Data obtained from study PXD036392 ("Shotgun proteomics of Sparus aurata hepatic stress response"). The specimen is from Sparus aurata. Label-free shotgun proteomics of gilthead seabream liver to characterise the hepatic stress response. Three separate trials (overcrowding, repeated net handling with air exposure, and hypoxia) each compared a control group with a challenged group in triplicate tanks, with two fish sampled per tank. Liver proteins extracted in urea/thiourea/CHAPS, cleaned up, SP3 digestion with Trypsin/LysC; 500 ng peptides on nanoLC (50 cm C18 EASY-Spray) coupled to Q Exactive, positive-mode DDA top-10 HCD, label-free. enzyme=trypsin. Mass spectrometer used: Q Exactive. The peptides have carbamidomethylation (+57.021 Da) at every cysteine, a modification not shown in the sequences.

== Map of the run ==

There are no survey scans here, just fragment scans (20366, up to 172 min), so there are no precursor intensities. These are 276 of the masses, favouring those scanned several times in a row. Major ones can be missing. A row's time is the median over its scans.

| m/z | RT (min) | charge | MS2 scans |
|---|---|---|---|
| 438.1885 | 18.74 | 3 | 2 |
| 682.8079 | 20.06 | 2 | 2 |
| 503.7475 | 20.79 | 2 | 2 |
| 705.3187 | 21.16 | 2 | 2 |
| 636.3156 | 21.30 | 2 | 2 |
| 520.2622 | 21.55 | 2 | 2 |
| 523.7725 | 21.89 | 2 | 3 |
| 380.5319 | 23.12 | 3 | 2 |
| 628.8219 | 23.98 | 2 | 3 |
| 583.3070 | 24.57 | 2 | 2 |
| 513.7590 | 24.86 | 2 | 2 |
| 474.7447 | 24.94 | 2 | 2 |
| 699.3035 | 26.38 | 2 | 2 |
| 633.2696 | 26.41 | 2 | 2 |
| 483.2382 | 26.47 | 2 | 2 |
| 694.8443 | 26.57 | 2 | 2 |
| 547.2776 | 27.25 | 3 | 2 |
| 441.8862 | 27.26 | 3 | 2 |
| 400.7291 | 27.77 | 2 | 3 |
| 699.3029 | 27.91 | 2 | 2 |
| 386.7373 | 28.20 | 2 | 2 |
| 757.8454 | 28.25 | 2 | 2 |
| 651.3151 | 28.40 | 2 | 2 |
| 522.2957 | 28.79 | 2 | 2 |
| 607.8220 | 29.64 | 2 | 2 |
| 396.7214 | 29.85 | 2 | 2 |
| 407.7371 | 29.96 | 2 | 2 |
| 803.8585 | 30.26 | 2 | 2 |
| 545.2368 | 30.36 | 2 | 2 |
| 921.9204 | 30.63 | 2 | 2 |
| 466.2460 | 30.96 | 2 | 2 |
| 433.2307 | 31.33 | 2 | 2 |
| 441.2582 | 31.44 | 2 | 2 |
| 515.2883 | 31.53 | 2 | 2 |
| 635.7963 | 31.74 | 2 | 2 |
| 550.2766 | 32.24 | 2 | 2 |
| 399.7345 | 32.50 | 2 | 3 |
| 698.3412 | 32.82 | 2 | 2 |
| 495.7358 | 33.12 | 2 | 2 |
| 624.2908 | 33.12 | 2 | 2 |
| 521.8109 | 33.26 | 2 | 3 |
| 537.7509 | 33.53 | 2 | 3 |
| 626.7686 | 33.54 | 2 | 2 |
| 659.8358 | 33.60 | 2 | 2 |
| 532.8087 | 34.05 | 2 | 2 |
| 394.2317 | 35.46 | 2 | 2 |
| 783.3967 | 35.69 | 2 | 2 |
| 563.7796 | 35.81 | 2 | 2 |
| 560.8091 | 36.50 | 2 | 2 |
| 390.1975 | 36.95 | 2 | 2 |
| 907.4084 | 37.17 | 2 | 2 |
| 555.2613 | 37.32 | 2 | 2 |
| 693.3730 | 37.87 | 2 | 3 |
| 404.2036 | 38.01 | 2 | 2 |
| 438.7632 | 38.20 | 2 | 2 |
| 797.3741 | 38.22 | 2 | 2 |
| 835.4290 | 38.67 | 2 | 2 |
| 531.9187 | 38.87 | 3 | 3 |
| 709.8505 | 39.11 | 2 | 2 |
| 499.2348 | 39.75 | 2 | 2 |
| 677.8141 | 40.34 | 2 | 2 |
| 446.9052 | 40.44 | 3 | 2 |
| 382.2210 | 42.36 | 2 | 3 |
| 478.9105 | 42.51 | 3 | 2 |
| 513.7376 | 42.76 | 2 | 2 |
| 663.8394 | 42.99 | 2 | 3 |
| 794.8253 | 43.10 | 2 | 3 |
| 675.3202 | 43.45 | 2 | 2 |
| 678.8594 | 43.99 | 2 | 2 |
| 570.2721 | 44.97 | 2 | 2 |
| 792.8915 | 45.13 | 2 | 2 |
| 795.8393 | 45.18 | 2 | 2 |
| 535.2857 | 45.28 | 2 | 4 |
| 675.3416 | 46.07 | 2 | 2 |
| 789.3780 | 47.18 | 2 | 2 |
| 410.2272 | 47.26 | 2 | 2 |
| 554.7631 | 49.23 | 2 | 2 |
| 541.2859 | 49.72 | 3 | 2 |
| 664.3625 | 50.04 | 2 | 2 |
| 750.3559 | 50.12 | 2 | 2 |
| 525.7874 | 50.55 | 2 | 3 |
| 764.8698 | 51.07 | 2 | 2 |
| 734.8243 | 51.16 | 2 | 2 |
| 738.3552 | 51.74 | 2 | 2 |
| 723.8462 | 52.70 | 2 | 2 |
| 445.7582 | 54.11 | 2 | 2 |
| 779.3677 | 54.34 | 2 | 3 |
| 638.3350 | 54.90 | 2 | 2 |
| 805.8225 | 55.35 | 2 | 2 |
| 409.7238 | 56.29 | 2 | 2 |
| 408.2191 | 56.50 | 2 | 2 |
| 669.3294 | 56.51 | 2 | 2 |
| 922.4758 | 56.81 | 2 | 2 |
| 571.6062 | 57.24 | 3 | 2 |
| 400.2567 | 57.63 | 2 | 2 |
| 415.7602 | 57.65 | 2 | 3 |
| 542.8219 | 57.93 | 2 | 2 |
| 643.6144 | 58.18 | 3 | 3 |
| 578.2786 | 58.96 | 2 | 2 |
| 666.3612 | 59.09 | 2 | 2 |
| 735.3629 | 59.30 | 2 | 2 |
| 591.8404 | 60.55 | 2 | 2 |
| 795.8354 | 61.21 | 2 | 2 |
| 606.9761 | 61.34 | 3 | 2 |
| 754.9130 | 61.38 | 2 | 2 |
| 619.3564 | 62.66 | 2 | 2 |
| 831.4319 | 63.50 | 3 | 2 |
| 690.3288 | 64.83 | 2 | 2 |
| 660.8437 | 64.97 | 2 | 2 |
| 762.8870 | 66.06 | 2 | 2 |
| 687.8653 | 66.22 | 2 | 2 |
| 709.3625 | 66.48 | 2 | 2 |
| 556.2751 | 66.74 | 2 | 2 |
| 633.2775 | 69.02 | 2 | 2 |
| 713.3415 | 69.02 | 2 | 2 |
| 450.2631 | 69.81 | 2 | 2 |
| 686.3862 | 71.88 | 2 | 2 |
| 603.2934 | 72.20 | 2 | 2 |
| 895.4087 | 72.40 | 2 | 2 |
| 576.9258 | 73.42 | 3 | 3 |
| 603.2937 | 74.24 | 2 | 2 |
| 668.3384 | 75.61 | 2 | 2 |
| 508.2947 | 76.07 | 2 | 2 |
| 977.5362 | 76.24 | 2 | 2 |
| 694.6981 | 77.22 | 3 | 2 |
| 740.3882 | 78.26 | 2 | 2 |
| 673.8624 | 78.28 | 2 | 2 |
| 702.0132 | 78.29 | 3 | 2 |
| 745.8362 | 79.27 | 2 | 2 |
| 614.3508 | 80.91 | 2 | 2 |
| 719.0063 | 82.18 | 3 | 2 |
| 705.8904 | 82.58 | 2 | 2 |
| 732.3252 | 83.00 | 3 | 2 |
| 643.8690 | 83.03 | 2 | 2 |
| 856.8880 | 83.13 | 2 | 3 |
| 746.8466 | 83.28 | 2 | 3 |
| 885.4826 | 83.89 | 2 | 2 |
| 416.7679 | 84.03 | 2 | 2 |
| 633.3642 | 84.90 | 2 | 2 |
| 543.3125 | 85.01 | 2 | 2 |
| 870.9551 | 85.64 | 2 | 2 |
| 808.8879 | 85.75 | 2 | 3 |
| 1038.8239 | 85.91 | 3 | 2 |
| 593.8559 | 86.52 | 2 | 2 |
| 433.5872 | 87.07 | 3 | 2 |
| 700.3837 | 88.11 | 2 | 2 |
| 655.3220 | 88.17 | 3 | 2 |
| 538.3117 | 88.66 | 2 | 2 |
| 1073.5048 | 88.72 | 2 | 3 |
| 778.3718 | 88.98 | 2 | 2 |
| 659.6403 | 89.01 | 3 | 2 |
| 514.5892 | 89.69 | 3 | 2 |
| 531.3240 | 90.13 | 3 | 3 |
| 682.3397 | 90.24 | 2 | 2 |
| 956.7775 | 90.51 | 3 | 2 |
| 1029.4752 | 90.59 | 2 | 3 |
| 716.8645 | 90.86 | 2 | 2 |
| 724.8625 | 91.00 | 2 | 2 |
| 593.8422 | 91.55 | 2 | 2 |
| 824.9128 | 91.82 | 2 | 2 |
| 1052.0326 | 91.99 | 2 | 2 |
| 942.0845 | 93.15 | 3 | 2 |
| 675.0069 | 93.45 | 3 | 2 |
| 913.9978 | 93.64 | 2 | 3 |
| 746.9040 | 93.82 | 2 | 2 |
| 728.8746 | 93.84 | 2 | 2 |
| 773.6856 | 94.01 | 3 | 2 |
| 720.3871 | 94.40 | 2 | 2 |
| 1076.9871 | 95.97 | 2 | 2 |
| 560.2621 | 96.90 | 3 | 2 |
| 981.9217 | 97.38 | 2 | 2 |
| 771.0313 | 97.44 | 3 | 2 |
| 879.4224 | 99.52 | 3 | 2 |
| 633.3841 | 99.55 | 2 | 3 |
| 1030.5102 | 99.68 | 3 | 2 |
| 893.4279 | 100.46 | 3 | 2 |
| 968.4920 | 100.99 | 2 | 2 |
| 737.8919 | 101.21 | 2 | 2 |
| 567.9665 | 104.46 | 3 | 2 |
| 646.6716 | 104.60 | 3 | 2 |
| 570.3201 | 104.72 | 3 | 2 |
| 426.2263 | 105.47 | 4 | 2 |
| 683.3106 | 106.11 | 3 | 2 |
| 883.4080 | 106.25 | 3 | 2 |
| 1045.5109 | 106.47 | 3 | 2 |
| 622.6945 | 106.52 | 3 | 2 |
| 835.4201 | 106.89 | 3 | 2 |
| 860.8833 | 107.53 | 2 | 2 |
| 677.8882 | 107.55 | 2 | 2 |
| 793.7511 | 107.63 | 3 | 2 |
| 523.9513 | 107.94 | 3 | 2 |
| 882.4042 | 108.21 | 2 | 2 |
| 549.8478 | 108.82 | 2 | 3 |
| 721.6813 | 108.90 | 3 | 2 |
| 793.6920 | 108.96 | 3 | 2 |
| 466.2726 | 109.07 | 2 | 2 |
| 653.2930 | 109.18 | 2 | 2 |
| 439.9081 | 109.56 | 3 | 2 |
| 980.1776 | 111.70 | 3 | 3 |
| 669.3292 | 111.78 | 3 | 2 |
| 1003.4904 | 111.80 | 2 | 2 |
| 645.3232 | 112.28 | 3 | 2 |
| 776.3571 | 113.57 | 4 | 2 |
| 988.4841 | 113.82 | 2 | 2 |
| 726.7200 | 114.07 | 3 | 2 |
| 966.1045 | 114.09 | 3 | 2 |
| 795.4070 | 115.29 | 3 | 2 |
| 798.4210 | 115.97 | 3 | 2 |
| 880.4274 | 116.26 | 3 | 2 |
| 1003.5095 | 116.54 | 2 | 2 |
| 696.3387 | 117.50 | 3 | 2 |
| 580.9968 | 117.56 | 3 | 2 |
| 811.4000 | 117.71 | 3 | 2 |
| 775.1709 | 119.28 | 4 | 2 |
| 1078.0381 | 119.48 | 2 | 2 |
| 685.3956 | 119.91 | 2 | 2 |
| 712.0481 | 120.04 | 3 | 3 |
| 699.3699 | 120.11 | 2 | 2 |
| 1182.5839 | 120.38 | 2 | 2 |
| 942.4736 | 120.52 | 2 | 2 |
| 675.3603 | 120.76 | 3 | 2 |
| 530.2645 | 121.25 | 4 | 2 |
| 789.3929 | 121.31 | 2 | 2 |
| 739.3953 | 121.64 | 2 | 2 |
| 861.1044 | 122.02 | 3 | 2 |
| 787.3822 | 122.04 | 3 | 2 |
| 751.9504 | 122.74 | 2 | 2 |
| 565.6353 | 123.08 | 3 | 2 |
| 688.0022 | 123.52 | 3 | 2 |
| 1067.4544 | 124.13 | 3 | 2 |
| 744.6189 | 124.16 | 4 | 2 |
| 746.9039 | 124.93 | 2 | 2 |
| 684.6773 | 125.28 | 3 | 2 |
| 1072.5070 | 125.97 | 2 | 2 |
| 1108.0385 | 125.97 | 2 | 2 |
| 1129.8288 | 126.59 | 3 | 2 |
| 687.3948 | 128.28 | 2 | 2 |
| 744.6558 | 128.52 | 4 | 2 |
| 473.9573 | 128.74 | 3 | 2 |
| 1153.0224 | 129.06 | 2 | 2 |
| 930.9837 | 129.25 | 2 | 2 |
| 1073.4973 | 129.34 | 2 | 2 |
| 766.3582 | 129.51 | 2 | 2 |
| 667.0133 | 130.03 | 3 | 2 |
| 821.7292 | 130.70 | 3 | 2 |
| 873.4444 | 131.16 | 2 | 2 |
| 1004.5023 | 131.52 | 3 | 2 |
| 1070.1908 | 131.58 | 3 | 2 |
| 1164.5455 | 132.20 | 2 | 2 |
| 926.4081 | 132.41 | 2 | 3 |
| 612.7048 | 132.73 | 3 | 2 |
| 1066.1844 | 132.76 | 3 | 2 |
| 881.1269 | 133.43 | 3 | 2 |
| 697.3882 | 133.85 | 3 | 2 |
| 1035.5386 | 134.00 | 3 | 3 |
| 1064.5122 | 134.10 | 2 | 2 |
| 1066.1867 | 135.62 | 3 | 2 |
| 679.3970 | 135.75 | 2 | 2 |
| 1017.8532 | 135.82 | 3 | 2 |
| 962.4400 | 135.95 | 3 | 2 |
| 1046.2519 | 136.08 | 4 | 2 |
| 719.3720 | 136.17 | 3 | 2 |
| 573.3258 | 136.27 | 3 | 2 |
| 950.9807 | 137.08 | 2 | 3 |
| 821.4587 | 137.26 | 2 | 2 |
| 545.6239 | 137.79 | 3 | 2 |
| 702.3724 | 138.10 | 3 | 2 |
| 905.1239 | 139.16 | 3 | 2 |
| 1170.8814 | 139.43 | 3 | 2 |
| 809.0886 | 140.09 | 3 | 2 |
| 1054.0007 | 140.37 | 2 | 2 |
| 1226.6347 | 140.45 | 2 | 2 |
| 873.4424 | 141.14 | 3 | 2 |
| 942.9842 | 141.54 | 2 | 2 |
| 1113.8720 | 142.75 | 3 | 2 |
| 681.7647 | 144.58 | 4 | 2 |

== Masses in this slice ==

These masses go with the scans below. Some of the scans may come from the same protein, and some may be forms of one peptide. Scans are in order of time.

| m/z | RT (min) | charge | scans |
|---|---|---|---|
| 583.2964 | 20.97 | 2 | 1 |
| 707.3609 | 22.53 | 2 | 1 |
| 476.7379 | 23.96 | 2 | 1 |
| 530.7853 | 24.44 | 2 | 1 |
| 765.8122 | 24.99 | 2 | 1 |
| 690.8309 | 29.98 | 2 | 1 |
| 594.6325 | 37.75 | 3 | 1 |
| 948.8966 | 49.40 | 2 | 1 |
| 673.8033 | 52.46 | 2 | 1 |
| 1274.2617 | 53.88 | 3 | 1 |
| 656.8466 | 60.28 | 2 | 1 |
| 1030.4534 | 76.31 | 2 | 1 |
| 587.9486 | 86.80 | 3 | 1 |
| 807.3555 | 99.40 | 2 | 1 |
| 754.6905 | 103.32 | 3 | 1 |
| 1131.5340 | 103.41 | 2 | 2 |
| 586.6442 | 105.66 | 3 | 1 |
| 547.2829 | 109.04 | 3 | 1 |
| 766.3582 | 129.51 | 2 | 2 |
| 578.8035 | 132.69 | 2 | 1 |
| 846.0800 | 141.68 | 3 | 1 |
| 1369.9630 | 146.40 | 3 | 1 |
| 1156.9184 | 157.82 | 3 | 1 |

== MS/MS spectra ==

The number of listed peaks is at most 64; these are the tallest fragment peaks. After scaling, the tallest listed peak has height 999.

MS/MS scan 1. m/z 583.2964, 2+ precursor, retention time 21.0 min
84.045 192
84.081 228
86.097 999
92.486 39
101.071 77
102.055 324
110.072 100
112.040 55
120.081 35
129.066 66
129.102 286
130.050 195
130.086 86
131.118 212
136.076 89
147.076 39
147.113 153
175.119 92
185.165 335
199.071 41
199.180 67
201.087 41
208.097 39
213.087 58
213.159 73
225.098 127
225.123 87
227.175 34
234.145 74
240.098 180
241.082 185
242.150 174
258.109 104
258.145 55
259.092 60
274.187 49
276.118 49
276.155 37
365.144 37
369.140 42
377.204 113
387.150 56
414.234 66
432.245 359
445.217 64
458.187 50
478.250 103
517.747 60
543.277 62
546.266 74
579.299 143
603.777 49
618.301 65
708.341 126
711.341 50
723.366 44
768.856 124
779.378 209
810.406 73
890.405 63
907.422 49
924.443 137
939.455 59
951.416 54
Marked peaks: y1 at 147.113 | y2 at 234.145 | y4 at 432.245 | y6 at 723.366 | y7 at 810.406 | y8 at 924.443 | b2 at 242.150 | y1-H2O at 129.102 | y1-NH3 at 130.086 | y4-H2O at 414.234 | y5-NH3 at 543.277 | y8-NH3 at 907.422 | y9-H2O^2+ at 517.747 | b2-NH3 at 225.123 | int(NSY) at 365.144 | immonium Q-NH3 at 84.045 | immonium K-NH3 at 84.081 | immonium L/I at 86.097 | immonium Q at 101.071 | immonium Y at 136.076
Ranked matches:
1. LQNSYQPTSK (confident)
Source protein: Probable ATP-dependent RNA helicase DDX46 (DDX46, A0A671Y2A0)

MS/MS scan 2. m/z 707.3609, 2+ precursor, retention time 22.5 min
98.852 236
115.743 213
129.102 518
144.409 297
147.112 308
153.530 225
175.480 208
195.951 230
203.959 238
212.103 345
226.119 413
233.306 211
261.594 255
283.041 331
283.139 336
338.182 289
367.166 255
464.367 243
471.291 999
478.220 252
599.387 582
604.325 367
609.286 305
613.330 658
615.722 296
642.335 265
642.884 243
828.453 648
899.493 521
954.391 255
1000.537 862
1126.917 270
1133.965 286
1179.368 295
Marked peaks: y1 at 147.112 | y4 at 471.291 | y5 at 599.387 | y8 at 828.453 | y9 at 899.493 | y10 at 1000.537 | y13^2+ at 613.330 | y1-H2O at 129.102 | y13-H2O^2+ at 604.325 | int(PN) at 212.103 | int(PGA) at 226.119 | int(GPGA) at 283.139
Ranked matches:
1. MGPGATAGGDKPNLK (confident)
Source protein: Ras-related protein Rab-1A-like (rab1ba, A0A671XS07)

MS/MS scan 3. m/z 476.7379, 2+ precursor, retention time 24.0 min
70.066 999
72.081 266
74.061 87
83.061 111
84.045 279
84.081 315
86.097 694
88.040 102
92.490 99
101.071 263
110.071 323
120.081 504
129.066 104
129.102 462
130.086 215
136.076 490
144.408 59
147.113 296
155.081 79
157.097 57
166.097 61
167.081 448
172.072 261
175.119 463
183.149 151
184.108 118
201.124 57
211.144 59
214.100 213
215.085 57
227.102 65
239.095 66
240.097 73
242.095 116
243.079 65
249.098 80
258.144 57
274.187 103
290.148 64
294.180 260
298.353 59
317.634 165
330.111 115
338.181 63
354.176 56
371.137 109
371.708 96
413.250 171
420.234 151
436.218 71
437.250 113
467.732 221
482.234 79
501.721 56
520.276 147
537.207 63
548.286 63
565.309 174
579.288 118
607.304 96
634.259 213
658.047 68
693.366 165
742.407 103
Marked peaks: y1 at 175.119 | y2 at 274.187 | y3 at 437.250 | y4 at 565.309 | y5 at 693.366 | y4-NH3 at 548.286 | b2-H2O at 242.095 | b2-NH3 at 243.079 | b3-NH3 at 371.137 | a1 at 101.071 | prec-H2O^2+ at 467.732 | immonium V at 72.081 | immonium Q-NH3 at 84.045 | immonium Y at 136.076
Ranked matches:
1. QMQQYVR (confident)
Source protein: Testin (TES, A0A671V1X9)

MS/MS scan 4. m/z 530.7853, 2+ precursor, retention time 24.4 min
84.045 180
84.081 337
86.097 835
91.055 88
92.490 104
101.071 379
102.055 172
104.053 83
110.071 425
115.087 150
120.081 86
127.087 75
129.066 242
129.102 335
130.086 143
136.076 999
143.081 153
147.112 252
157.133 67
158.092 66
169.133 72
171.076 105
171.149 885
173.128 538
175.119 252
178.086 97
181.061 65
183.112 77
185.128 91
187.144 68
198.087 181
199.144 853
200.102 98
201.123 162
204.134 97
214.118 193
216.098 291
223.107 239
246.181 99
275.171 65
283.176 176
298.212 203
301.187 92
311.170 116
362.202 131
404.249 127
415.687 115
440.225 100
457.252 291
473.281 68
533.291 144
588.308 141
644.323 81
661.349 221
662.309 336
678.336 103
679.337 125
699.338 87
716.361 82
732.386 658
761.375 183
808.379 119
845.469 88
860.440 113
Marked peaks: y1 at 147.112 | y2 at 246.181 | y4 at 404.249 | y5 at 533.291 | y6 at 661.349 | y7 at 732.386 | y8 at 845.469 | b2 at 129.066 | b3 at 216.098 | y1-H2O at 129.102 | y1-NH3 at 130.086 | y6-NH3 at 644.323 | b3-H2O at 198.087 | b4-H2O at 311.170 | a2 at 101.071 | immonium E-H2O at 84.045 | immonium K-NH3 at 84.081 | immonium L/I at 86.097 | immonium E at 102.055
Ranked matches:
1. GASLAQESAVK (confident)
Source protein: tRNA (cytosine(34)-C(5))-methyltransferase (NSUN2, A0A671UYM9)

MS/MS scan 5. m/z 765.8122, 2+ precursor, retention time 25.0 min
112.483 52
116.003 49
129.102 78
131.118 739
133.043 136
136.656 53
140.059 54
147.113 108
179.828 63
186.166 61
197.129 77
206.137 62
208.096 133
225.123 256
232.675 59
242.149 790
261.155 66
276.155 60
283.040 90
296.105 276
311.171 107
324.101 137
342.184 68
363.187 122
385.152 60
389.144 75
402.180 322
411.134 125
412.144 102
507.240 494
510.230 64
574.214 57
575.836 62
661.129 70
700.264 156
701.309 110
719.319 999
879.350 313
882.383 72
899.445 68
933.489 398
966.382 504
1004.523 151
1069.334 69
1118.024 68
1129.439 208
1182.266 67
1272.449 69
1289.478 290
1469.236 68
Marked peaks: y1 at 147.113 | y2 at 276.155 | y3 at 363.187 | y5 at 507.240 | y7 at 719.319 | y8 at 879.350 | y9 at 966.382 | y10 at 1129.439 | y11 at 1289.478 | b2 at 242.149 | b3 at 402.180 | y1-H2O at 129.102 | y7-H2O at 701.309 | y11-NH3 at 1272.449 | y12-H2O^2+ at 700.264 | b2-NH3 at 225.123 | b3-NH3 at 385.152 | int(CY-CO) at 296.105 | int(CY) at 324.101 | int(CYS) at 411.134 | immonium C(cam) at 133.043
Ranked matches:
1. LQCYSCPDGSSEK (confident)
Source protein: CD59 glycoprotein (LOC115579574, A0A671W433)

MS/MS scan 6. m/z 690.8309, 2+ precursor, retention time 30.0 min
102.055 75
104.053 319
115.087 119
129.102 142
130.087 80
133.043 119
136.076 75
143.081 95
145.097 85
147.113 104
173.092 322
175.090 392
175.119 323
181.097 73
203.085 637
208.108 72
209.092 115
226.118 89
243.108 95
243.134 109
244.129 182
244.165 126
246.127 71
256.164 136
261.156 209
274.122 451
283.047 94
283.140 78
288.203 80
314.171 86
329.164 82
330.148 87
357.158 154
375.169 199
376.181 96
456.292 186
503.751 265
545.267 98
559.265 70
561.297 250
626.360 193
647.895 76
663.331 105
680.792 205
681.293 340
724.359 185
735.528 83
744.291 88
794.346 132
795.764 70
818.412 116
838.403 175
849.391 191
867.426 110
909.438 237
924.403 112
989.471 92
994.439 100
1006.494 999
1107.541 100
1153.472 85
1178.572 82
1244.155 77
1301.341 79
Marked peaks: y1 at 147.113 | y6 at 561.297 | y7 at 724.359 | y8 at 838.403 | y9 at 909.438 | y10 at 1006.494 | y10^2+ at 503.751 | y11 at 1107.541 | y12 at 1178.572 | b2 at 203.085 | b3 at 274.122 | b4 at 375.169 | y1-H2O at 129.102 | y1-NH3 at 130.087 | y10-NH3 at 989.471 | y11-H2O^2+ at 545.267 | b4-H2O at 357.158 | a2 at 175.090 | a3 at 246.127 | int(AA-CO) at 115.087 | int(AA) at 143.081 | int(AT-CO) at 145.097 | int(AT) at 173.092 | int(AAT-H2O) at 226.118 | int(AAT) at 244.129 | int(PAN) at 283.140 | immonium M at 104.053 | immonium Y at 136.076
Ranked matches:
1. MAATPANYGNSGVK (confident)
Source protein: Sec1 family domain-containing protein 1 (SCFD1, A0A671V9B9)

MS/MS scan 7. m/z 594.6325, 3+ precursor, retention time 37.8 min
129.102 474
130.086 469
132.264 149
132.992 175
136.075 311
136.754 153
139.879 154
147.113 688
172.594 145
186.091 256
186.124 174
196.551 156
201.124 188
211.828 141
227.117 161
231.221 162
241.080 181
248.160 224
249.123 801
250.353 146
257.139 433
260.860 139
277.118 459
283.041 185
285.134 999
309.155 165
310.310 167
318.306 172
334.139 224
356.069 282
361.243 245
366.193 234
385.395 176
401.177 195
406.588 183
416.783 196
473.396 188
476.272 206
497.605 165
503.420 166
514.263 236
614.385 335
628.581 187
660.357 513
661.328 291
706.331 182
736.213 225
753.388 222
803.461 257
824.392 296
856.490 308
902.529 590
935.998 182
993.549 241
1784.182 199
Marked peaks: y1 at 147.113 | y3 at 361.243 | y6 at 614.385 | y8 at 856.490 | y9 at 993.549 | y12^2+ at 660.357 | y14^2+ at 753.388 | b2 at 277.118 | b3 at 334.139 | y1-H2O at 129.102 | y1-NH3 at 130.086 | a2 at 249.123 | int(PTQHNQ) at 706.331
Ranked matches:
1. FEGEPTQHNQPGVTLK (confident)
Source protein: NFKB repressing factor (NKRF, A0A671X553)
Another precursor seems to contribute: REDIFYCGK/2 at m/z 594.28, with b3 at 401.177 | b4 at 514.263 | b5 at 661.328 | b6 at 824.392

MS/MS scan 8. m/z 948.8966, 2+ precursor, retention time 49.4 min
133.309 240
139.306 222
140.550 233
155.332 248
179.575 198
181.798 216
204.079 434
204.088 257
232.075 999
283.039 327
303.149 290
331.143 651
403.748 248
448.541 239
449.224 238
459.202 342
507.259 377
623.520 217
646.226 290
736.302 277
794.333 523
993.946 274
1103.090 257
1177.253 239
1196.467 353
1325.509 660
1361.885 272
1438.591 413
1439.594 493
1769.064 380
Marked peaks: y4 at 507.259 | y7 at 794.333 | y10 at 1196.467 | y11 at 1325.509 | y12 at 1438.591 | b2 at 232.075 | b3 at 331.143 | b4 at 459.202 | a2 at 204.079 | a3 at 303.149 | y12 isotope at 1439.594
Ranked matches:
1. CAVQLECNQGDDSCLK (fairly confident)
Source protein: CD59 glycoprotein (LOC115579574, A0A671W433)

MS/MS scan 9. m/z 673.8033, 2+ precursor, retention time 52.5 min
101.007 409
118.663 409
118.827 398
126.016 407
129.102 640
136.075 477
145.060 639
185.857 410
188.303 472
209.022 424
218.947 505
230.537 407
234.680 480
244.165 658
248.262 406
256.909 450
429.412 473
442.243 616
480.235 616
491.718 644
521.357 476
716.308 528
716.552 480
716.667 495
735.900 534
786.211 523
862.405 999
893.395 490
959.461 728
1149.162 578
Marked peaks: y2 at 244.165 | y8 at 862.405 | y9 at 959.461 | y9^2+ at 480.235 | b2 at 145.060 | y1-H2O at 129.102
Ranked matches:
1. SGENPPDGFMAPK (fairly confident)
Source protein: 3'-phosphoadenosine 5'-phosphosulfate synthase 2a (PAPSS2, A0A671WQR6)

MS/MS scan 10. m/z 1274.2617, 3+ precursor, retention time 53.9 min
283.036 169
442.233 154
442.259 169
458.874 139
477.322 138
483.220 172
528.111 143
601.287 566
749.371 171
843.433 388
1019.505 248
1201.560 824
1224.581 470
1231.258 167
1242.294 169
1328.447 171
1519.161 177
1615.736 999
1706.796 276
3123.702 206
Marked peaks: no ion series assigned
Ranked matches: not identified

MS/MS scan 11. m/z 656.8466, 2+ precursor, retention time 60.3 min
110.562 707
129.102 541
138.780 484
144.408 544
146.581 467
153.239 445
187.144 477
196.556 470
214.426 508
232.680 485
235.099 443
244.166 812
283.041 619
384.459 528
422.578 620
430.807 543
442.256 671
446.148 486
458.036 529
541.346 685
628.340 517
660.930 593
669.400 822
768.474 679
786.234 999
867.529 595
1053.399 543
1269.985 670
Marked peaks: y5 at 541.346 | y6 at 669.400 | y7 at 768.474 | y8 at 867.529 | b4 at 446.148
Ranked matches:
1. DNSEVVQGPLVR (fairly confident)
Source protein: von Willebrand factor A domain-containing protein 5A-like (LOC115566878, A0A671W736)

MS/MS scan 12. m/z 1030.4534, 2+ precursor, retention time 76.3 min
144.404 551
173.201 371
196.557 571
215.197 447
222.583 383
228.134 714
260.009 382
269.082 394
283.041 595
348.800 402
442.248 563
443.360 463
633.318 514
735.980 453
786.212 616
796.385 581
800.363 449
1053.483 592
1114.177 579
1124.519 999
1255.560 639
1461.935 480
Marked peaks: y6 at 633.318 | y7 at 796.385 | y9 at 1053.483 | y10 at 1124.519 | y11 at 1255.560 | b2 at 228.134
Ranked matches:
1. NLDGYNQMAEQYNEAATK (fairly confident)
Source protein: Coiled-coil-helix-coiled-coil-helix domain containing 6b (chchd6, A0A671XLW3)

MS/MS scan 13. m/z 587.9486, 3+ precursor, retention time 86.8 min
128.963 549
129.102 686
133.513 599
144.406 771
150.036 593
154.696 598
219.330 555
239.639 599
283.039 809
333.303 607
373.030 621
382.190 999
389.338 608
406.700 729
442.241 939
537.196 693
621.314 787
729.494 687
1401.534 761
Marked peaks: y4 at 537.196 | b3 at 382.190 | b6 at 621.314 | y1-H2O at 129.102
Ranked matches:
1. IHMPAALTYNLCDDK (tentative)
Source protein: Choline dehydrogenase (CHDH, A0A671YNX8), if the peptide is right

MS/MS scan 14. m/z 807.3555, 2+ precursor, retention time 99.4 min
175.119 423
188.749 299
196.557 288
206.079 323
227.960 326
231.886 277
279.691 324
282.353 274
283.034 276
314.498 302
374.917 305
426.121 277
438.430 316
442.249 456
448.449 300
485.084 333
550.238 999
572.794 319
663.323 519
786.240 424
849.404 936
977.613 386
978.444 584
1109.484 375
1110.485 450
Marked peaks: y1 at 175.119 | y5 at 550.238 | y6 at 663.323 | y7 at 849.404 | y8 at 978.444 | y9 at 1109.484 | y9 isotope at 1110.485
Ranked matches:
1. SSSSGVMEWIGSACR (fairly confident)
Source protein: Translocase of outer mitochondrial membrane 6 homolog (yeast) (tomm6, A0A671XL43)

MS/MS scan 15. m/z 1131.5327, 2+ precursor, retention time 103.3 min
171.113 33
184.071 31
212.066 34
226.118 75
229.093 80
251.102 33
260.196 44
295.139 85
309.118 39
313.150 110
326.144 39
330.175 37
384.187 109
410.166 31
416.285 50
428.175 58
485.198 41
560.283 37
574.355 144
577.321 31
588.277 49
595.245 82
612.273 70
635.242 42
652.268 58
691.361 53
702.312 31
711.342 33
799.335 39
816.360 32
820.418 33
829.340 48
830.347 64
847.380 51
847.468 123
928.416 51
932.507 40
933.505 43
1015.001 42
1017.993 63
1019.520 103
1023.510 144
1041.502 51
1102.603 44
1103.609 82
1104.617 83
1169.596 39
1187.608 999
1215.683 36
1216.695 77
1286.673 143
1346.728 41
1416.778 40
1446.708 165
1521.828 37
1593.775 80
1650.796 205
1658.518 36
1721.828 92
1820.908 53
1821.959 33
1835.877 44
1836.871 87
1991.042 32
Marked peaks: y2 at 260.196 | y4 at 416.285 | y6 at 574.355 | y8 at 847.468 | y10 at 1019.520 | y12 at 1187.608 | y13 at 1286.673 | y14 at 1446.708 | y15 at 1593.775 | y16 at 1650.796 | y17 at 1721.828 | y18 at 1835.877 | b2 at 229.093 | b3 at 326.144 | b6 at 612.273 | b8 at 816.360 | y12-H2O at 1169.596 | b2-NH3 at 212.066 | b3-NH3 at 309.118 | b4-NH3 at 410.166 | b6-NH3 at 595.245 | b7-NH3 at 652.268 | b8-NH3 at 799.335 | int(LG) at 171.113 | int(PAG) at 226.118 | int(PTNA) at 384.187 | int(PTNAGF) at 588.277 | y18 isotope at 1836.871
Ranked matches:
1. NNPTNAGFCVPAGDCLGTGVLK (confident)
Source protein: Scavenger receptor class B, member 2a (scarb2a, A0A671U7Z2)
Another precursor seems to contribute: NTPQSDNSAELGLLQNSLTEK/2 at m/z 1130.06, with b3 at 313.150 | y5 at 577.321 | y6 at 691.361 | y8 at 932.507 | y10 at 1102.603

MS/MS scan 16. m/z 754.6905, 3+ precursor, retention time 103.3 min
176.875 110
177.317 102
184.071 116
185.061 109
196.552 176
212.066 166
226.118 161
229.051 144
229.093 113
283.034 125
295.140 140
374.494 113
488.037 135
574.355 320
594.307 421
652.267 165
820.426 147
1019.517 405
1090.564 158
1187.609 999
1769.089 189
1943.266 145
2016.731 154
Same neutral mass as scan 15, at another charge and at about the same time. Shared peaks include scan 15's b2, y6, y10 and y12.
Marked peaks: y6 at 574.355 | y10 at 1019.517 | y11 at 1090.564 | y12 at 1187.609 | y12^2+ at 594.307 | b2 at 229.093 | b2-NH3 at 212.066 | b7-NH3 at 652.267 | int(PAG) at 226.118
Ranked matches:
1. NNPTNAGFCVPAGDCLGTGVLK (tentative)
Source protein: Scavenger receptor class B, member 2a (scarb2a, A0A671U7Z2), if the peptide is right

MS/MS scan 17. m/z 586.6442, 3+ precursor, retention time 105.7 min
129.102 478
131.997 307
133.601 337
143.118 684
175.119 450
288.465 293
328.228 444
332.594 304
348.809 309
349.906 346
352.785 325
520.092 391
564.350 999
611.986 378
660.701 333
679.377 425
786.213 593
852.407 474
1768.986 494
Marked peaks: y1 at 175.119 | y4 at 564.350 | y5 at 679.377 | b8 at 852.407 | a2 at 143.118
Ranked matches:
1. GLDTHITNNLDYLIR (fairly confident)
Source protein: Tubulin tyrosine ligase-like family, member 12 (TTLL12, A0A671VTM9)

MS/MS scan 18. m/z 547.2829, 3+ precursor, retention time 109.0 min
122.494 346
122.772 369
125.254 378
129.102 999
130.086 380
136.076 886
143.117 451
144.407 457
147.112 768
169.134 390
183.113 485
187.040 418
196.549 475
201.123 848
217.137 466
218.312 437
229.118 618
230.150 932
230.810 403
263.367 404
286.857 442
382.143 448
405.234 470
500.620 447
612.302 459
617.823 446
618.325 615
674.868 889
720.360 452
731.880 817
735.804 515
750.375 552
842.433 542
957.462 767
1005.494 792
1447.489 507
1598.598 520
Marked peaks: no ion series assigned
Ranked matches: no confident match

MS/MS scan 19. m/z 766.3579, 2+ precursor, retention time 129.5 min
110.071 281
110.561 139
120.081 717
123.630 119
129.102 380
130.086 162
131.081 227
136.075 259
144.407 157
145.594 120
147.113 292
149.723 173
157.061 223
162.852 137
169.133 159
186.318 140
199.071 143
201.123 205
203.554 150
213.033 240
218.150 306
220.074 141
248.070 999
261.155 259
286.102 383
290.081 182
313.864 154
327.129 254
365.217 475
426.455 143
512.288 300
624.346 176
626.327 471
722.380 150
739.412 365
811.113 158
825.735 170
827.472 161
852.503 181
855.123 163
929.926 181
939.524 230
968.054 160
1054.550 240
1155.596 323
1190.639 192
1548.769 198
Marked peaks: y1 at 147.113 | y2 at 218.150 | y3 at 365.217 | y4 at 512.288 | y5 at 626.327 | y6 at 739.412 | y7 at 852.503 | y8 at 939.524 | y9 at 1054.550 | y10 at 1155.596 | b2 at 248.070 | y1-H2O at 129.102 | y1-NH3 at 130.086 | y2-NH3 at 201.123 | y6-NH3 at 722.380 | a2 at 220.074 | int(CE) at 290.081 | immonium F at 120.081
Ranked matches:
1. SCETDSLINFFAK (confident)
Source protein: SEC24 homolog D, COPII coat complex component (SEC24D, A0A671YUA6)

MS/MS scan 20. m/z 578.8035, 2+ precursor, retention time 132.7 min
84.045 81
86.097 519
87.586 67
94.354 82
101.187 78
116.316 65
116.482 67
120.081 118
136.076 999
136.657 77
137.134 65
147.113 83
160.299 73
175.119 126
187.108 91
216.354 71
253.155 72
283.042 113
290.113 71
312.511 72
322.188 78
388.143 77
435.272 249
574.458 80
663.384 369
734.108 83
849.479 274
Marked peaks: y1 at 175.119 | y2 at 322.188 | y3 at 435.272 | y5 at 663.384 | y7 at 849.479 | b3-H2O at 290.113 | int(SV) at 187.108 | immonium L/I at 86.097 | immonium F at 120.081 | immonium Y at 136.076
Ranked matches:
1. GSYSVLDLFR (confident)
Source protein: Solute carrier family 22 member 6 (slc22a6l, A0A671V0F0)

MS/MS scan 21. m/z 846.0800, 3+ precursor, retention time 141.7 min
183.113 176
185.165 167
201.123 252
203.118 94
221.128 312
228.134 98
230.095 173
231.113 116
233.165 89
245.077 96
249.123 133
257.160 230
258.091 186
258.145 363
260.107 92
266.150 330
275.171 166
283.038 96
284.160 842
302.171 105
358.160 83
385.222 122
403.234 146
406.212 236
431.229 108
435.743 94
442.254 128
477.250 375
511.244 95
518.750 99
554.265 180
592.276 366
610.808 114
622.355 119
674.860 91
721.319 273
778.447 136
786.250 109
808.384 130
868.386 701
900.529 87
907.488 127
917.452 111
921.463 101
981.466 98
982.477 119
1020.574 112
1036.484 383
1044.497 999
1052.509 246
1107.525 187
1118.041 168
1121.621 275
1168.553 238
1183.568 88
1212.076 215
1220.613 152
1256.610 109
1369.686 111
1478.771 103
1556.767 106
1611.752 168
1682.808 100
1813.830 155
Marked peaks: y2 at 275.171 | y3 at 406.212 | y4 at 477.250 | y5 at 592.276 | y6 at 721.319 | y7 at 868.386 | y8 at 981.466 | y9 at 1052.509 | y18^2+ at 1044.497 | y19^2+ at 1118.041 | y20^2+ at 1168.553 | y21^2+ at 1212.076 | y21^3+ at 808.384 | b2 at 201.123 | b3 at 302.171 | b11 at 1256.610 | b12 at 1369.686 | y2-H2O at 257.160 | y2-NH3 at 258.145 | b2-H2O at 183.113 | b3-H2O at 284.160 | b4-H2O at 431.229 | int(TF-CO) at 221.128 | int(PC-CO) at 230.095 | int(TF-H2O) at 231.113 | int(ED) at 245.077 | int(TF) at 249.123 | int(PC) at 258.091 | int(MQ) at 260.107 | int(ELD) at 358.160 | int(PCPR) at 511.244 | y8 isotope at 982.477
Ranked matches:
1. ISTFPCPRPAELDALFEDAMQK (confident)
Source protein: Peroxisomal bifunctional enzyme (EHHADH, A0A671Z256)

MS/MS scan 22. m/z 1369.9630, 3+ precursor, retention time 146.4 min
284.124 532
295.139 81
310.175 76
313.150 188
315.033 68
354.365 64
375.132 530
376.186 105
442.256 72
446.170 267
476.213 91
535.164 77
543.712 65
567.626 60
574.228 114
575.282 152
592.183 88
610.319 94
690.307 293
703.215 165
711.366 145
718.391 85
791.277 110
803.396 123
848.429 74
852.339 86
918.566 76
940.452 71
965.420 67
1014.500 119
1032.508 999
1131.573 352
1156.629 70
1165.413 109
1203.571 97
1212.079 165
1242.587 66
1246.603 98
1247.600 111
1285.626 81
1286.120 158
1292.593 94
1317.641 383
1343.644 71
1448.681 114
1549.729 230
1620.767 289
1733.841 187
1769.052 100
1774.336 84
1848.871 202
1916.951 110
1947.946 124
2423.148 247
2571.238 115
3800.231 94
Marked peaks: y2 at 310.175 | y6 at 610.319 | y7 at 711.366 | y8 at 848.429 | y10 at 1032.508 | y11 at 1131.573 | y12 at 1246.603 | y13 at 1317.641 | y14 at 1448.681 | y15 at 1549.729 | y16 at 1620.767 | y17 at 1733.841 | y18 at 1848.871 | y19 at 1947.946 | y23 at 2423.148 | y23^2+ at 1212.079 | b3 at 375.132 | b4 at 446.170 | b5 at 574.228 | b7 at 791.277 | b10 at 1165.413 | y10-H2O at 1014.500 | y23-NH3^2+ at 1203.571 | int(PSQ-H2O) at 295.139 | int(PSQ) at 313.150 | int(DLF) at 376.186 | int(PSQY) at 476.213 | int(CCVD) at 535.164 | int(PSQYV) at 575.282 | int(PSQYVD) at 690.307 | y12 isotope at 1247.600
Ranked matches:
1. DCVAQGCCVDLFLFPSQYVDLATMADVPSHTGGSVYK (confident)
Source protein: SEC24 homolog D, COPII coat complex component (SEC24D, A0A671YUA6)

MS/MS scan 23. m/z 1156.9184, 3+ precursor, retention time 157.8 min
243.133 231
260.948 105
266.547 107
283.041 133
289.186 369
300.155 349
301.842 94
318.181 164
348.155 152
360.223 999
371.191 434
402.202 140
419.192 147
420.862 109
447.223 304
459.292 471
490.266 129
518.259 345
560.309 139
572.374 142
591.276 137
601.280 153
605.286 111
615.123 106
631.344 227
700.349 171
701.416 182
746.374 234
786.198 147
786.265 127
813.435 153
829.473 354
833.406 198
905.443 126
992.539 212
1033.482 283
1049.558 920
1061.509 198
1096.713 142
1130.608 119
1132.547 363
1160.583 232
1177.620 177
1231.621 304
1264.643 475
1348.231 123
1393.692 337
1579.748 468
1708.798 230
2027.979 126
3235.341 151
Marked peaks: y3 at 289.186 | y4 at 360.223 | y5 at 459.292 | y6 at 572.374 | y7 at 701.416 | y8 at 829.473 | y9 at 992.539 | y10 at 1049.558 | y11 at 1177.620 | y12 at 1264.643 | y13 at 1393.692 | y15 at 1579.748 | y16 at 1708.798 | b3 at 300.155 | b4 at 371.191 | b5 at 518.259 | b6 at 631.344 | b7 at 746.374 | b8 at 833.406 | b10 at 1033.482 | b11 at 1132.547 | b12 at 1231.621 | y11-NH3 at 1160.583 | y20-NH3^2+ at 1061.509 | a5 at 490.266 | int(LE) at 243.133 | int(IGF) at 318.181 | int(EAF) at 348.155 | int(VEAF) at 447.223
Ranked matches:
1. AVEAFIDSAEVVVIGFLEGEESQGYQELVAAAK (confident)
Source protein: Endoplasmic reticulum resident protein 27 (erp27, A0A671YHN1)

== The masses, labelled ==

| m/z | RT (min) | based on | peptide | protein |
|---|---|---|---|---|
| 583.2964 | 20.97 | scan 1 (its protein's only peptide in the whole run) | LQNSYQPTSK | DDX46 (rests on one peptide) |
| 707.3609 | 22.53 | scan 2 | MGPGATAGGDKPNLK | rab1ba |
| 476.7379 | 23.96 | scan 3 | QMQQYVR | TES |
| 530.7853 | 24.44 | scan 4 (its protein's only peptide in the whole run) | GASLAQESAVK | NSUN2 (rests on one peptide) |
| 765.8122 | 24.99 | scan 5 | LQCYSCPDGSSEK | CD59 glycoprotein (A0A671W433) |
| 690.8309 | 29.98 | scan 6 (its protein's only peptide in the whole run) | MAATPANYGNSGVK | SCFD1 (rests on one peptide) |
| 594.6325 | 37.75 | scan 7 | FEGEPTQHNQPGVTLK | NKRF |
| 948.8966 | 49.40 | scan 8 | CAVQLECNQGDDSCLK | CD59 glycoprotein (A0A671W433) |
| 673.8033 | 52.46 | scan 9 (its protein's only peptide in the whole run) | SGENPPDGFMAPK | PAPSS2 (rests on one peptide) |
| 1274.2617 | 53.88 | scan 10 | no label | - |
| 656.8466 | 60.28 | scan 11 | DNSEVVQGPLVR | von Willebrand factor A domain-containing protein 5A-like (A0A671W736) |
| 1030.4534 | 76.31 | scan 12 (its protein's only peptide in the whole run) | NLDGYNQMAEQYNEAATK | chchd6 (rests on one peptide) |
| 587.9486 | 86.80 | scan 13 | IHMPAALTYNLCDDK (uncertain) | CHDH, if the peptide is right |
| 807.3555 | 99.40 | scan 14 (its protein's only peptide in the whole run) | SSSSGVMEWIGSACR | tomm6 (rests on one peptide) |
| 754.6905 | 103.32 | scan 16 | NNPTNAGFCVPAGDCLGTGVLK (uncertain) | scarb2a, if the peptide is right |
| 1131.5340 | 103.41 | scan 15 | NNPTNAGFCVPAGDCLGTGVLK | scarb2a |
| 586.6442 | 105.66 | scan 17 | GLDTHITNNLDYLIR | TTLL12 |
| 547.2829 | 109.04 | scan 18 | no label | - |
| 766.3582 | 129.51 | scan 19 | SCETDSLINFFAK | SEC24D |
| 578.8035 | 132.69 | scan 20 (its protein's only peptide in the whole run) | GSYSVLDLFR | slc22a6l (rests on one peptide) |
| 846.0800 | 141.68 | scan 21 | ISTFPCPRPAELDALFEDAMQK | EHHADH |
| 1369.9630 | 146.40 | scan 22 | DCVAQGCCVDLFLFPSQYVDLATMADVPSHTGGSVYK | SEC24D |
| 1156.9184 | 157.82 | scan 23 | AVEAFIDSAEVVVIGFLEGEESQGYQELVAAAK | erp27 |

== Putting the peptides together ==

- Scans 5 and 8: 2 peptides of CD59 glycoprotein (LOC115579574, A0A671W433). These scans cover residues 25-53 of its 110 residues.
- Scans 19 and 22: 2 peptides of SEC24 homolog D, COPII coat complex component (SEC24D, A0A671YUA6). These scans cover residues 723-759 and 878-890 of its 1131 residues.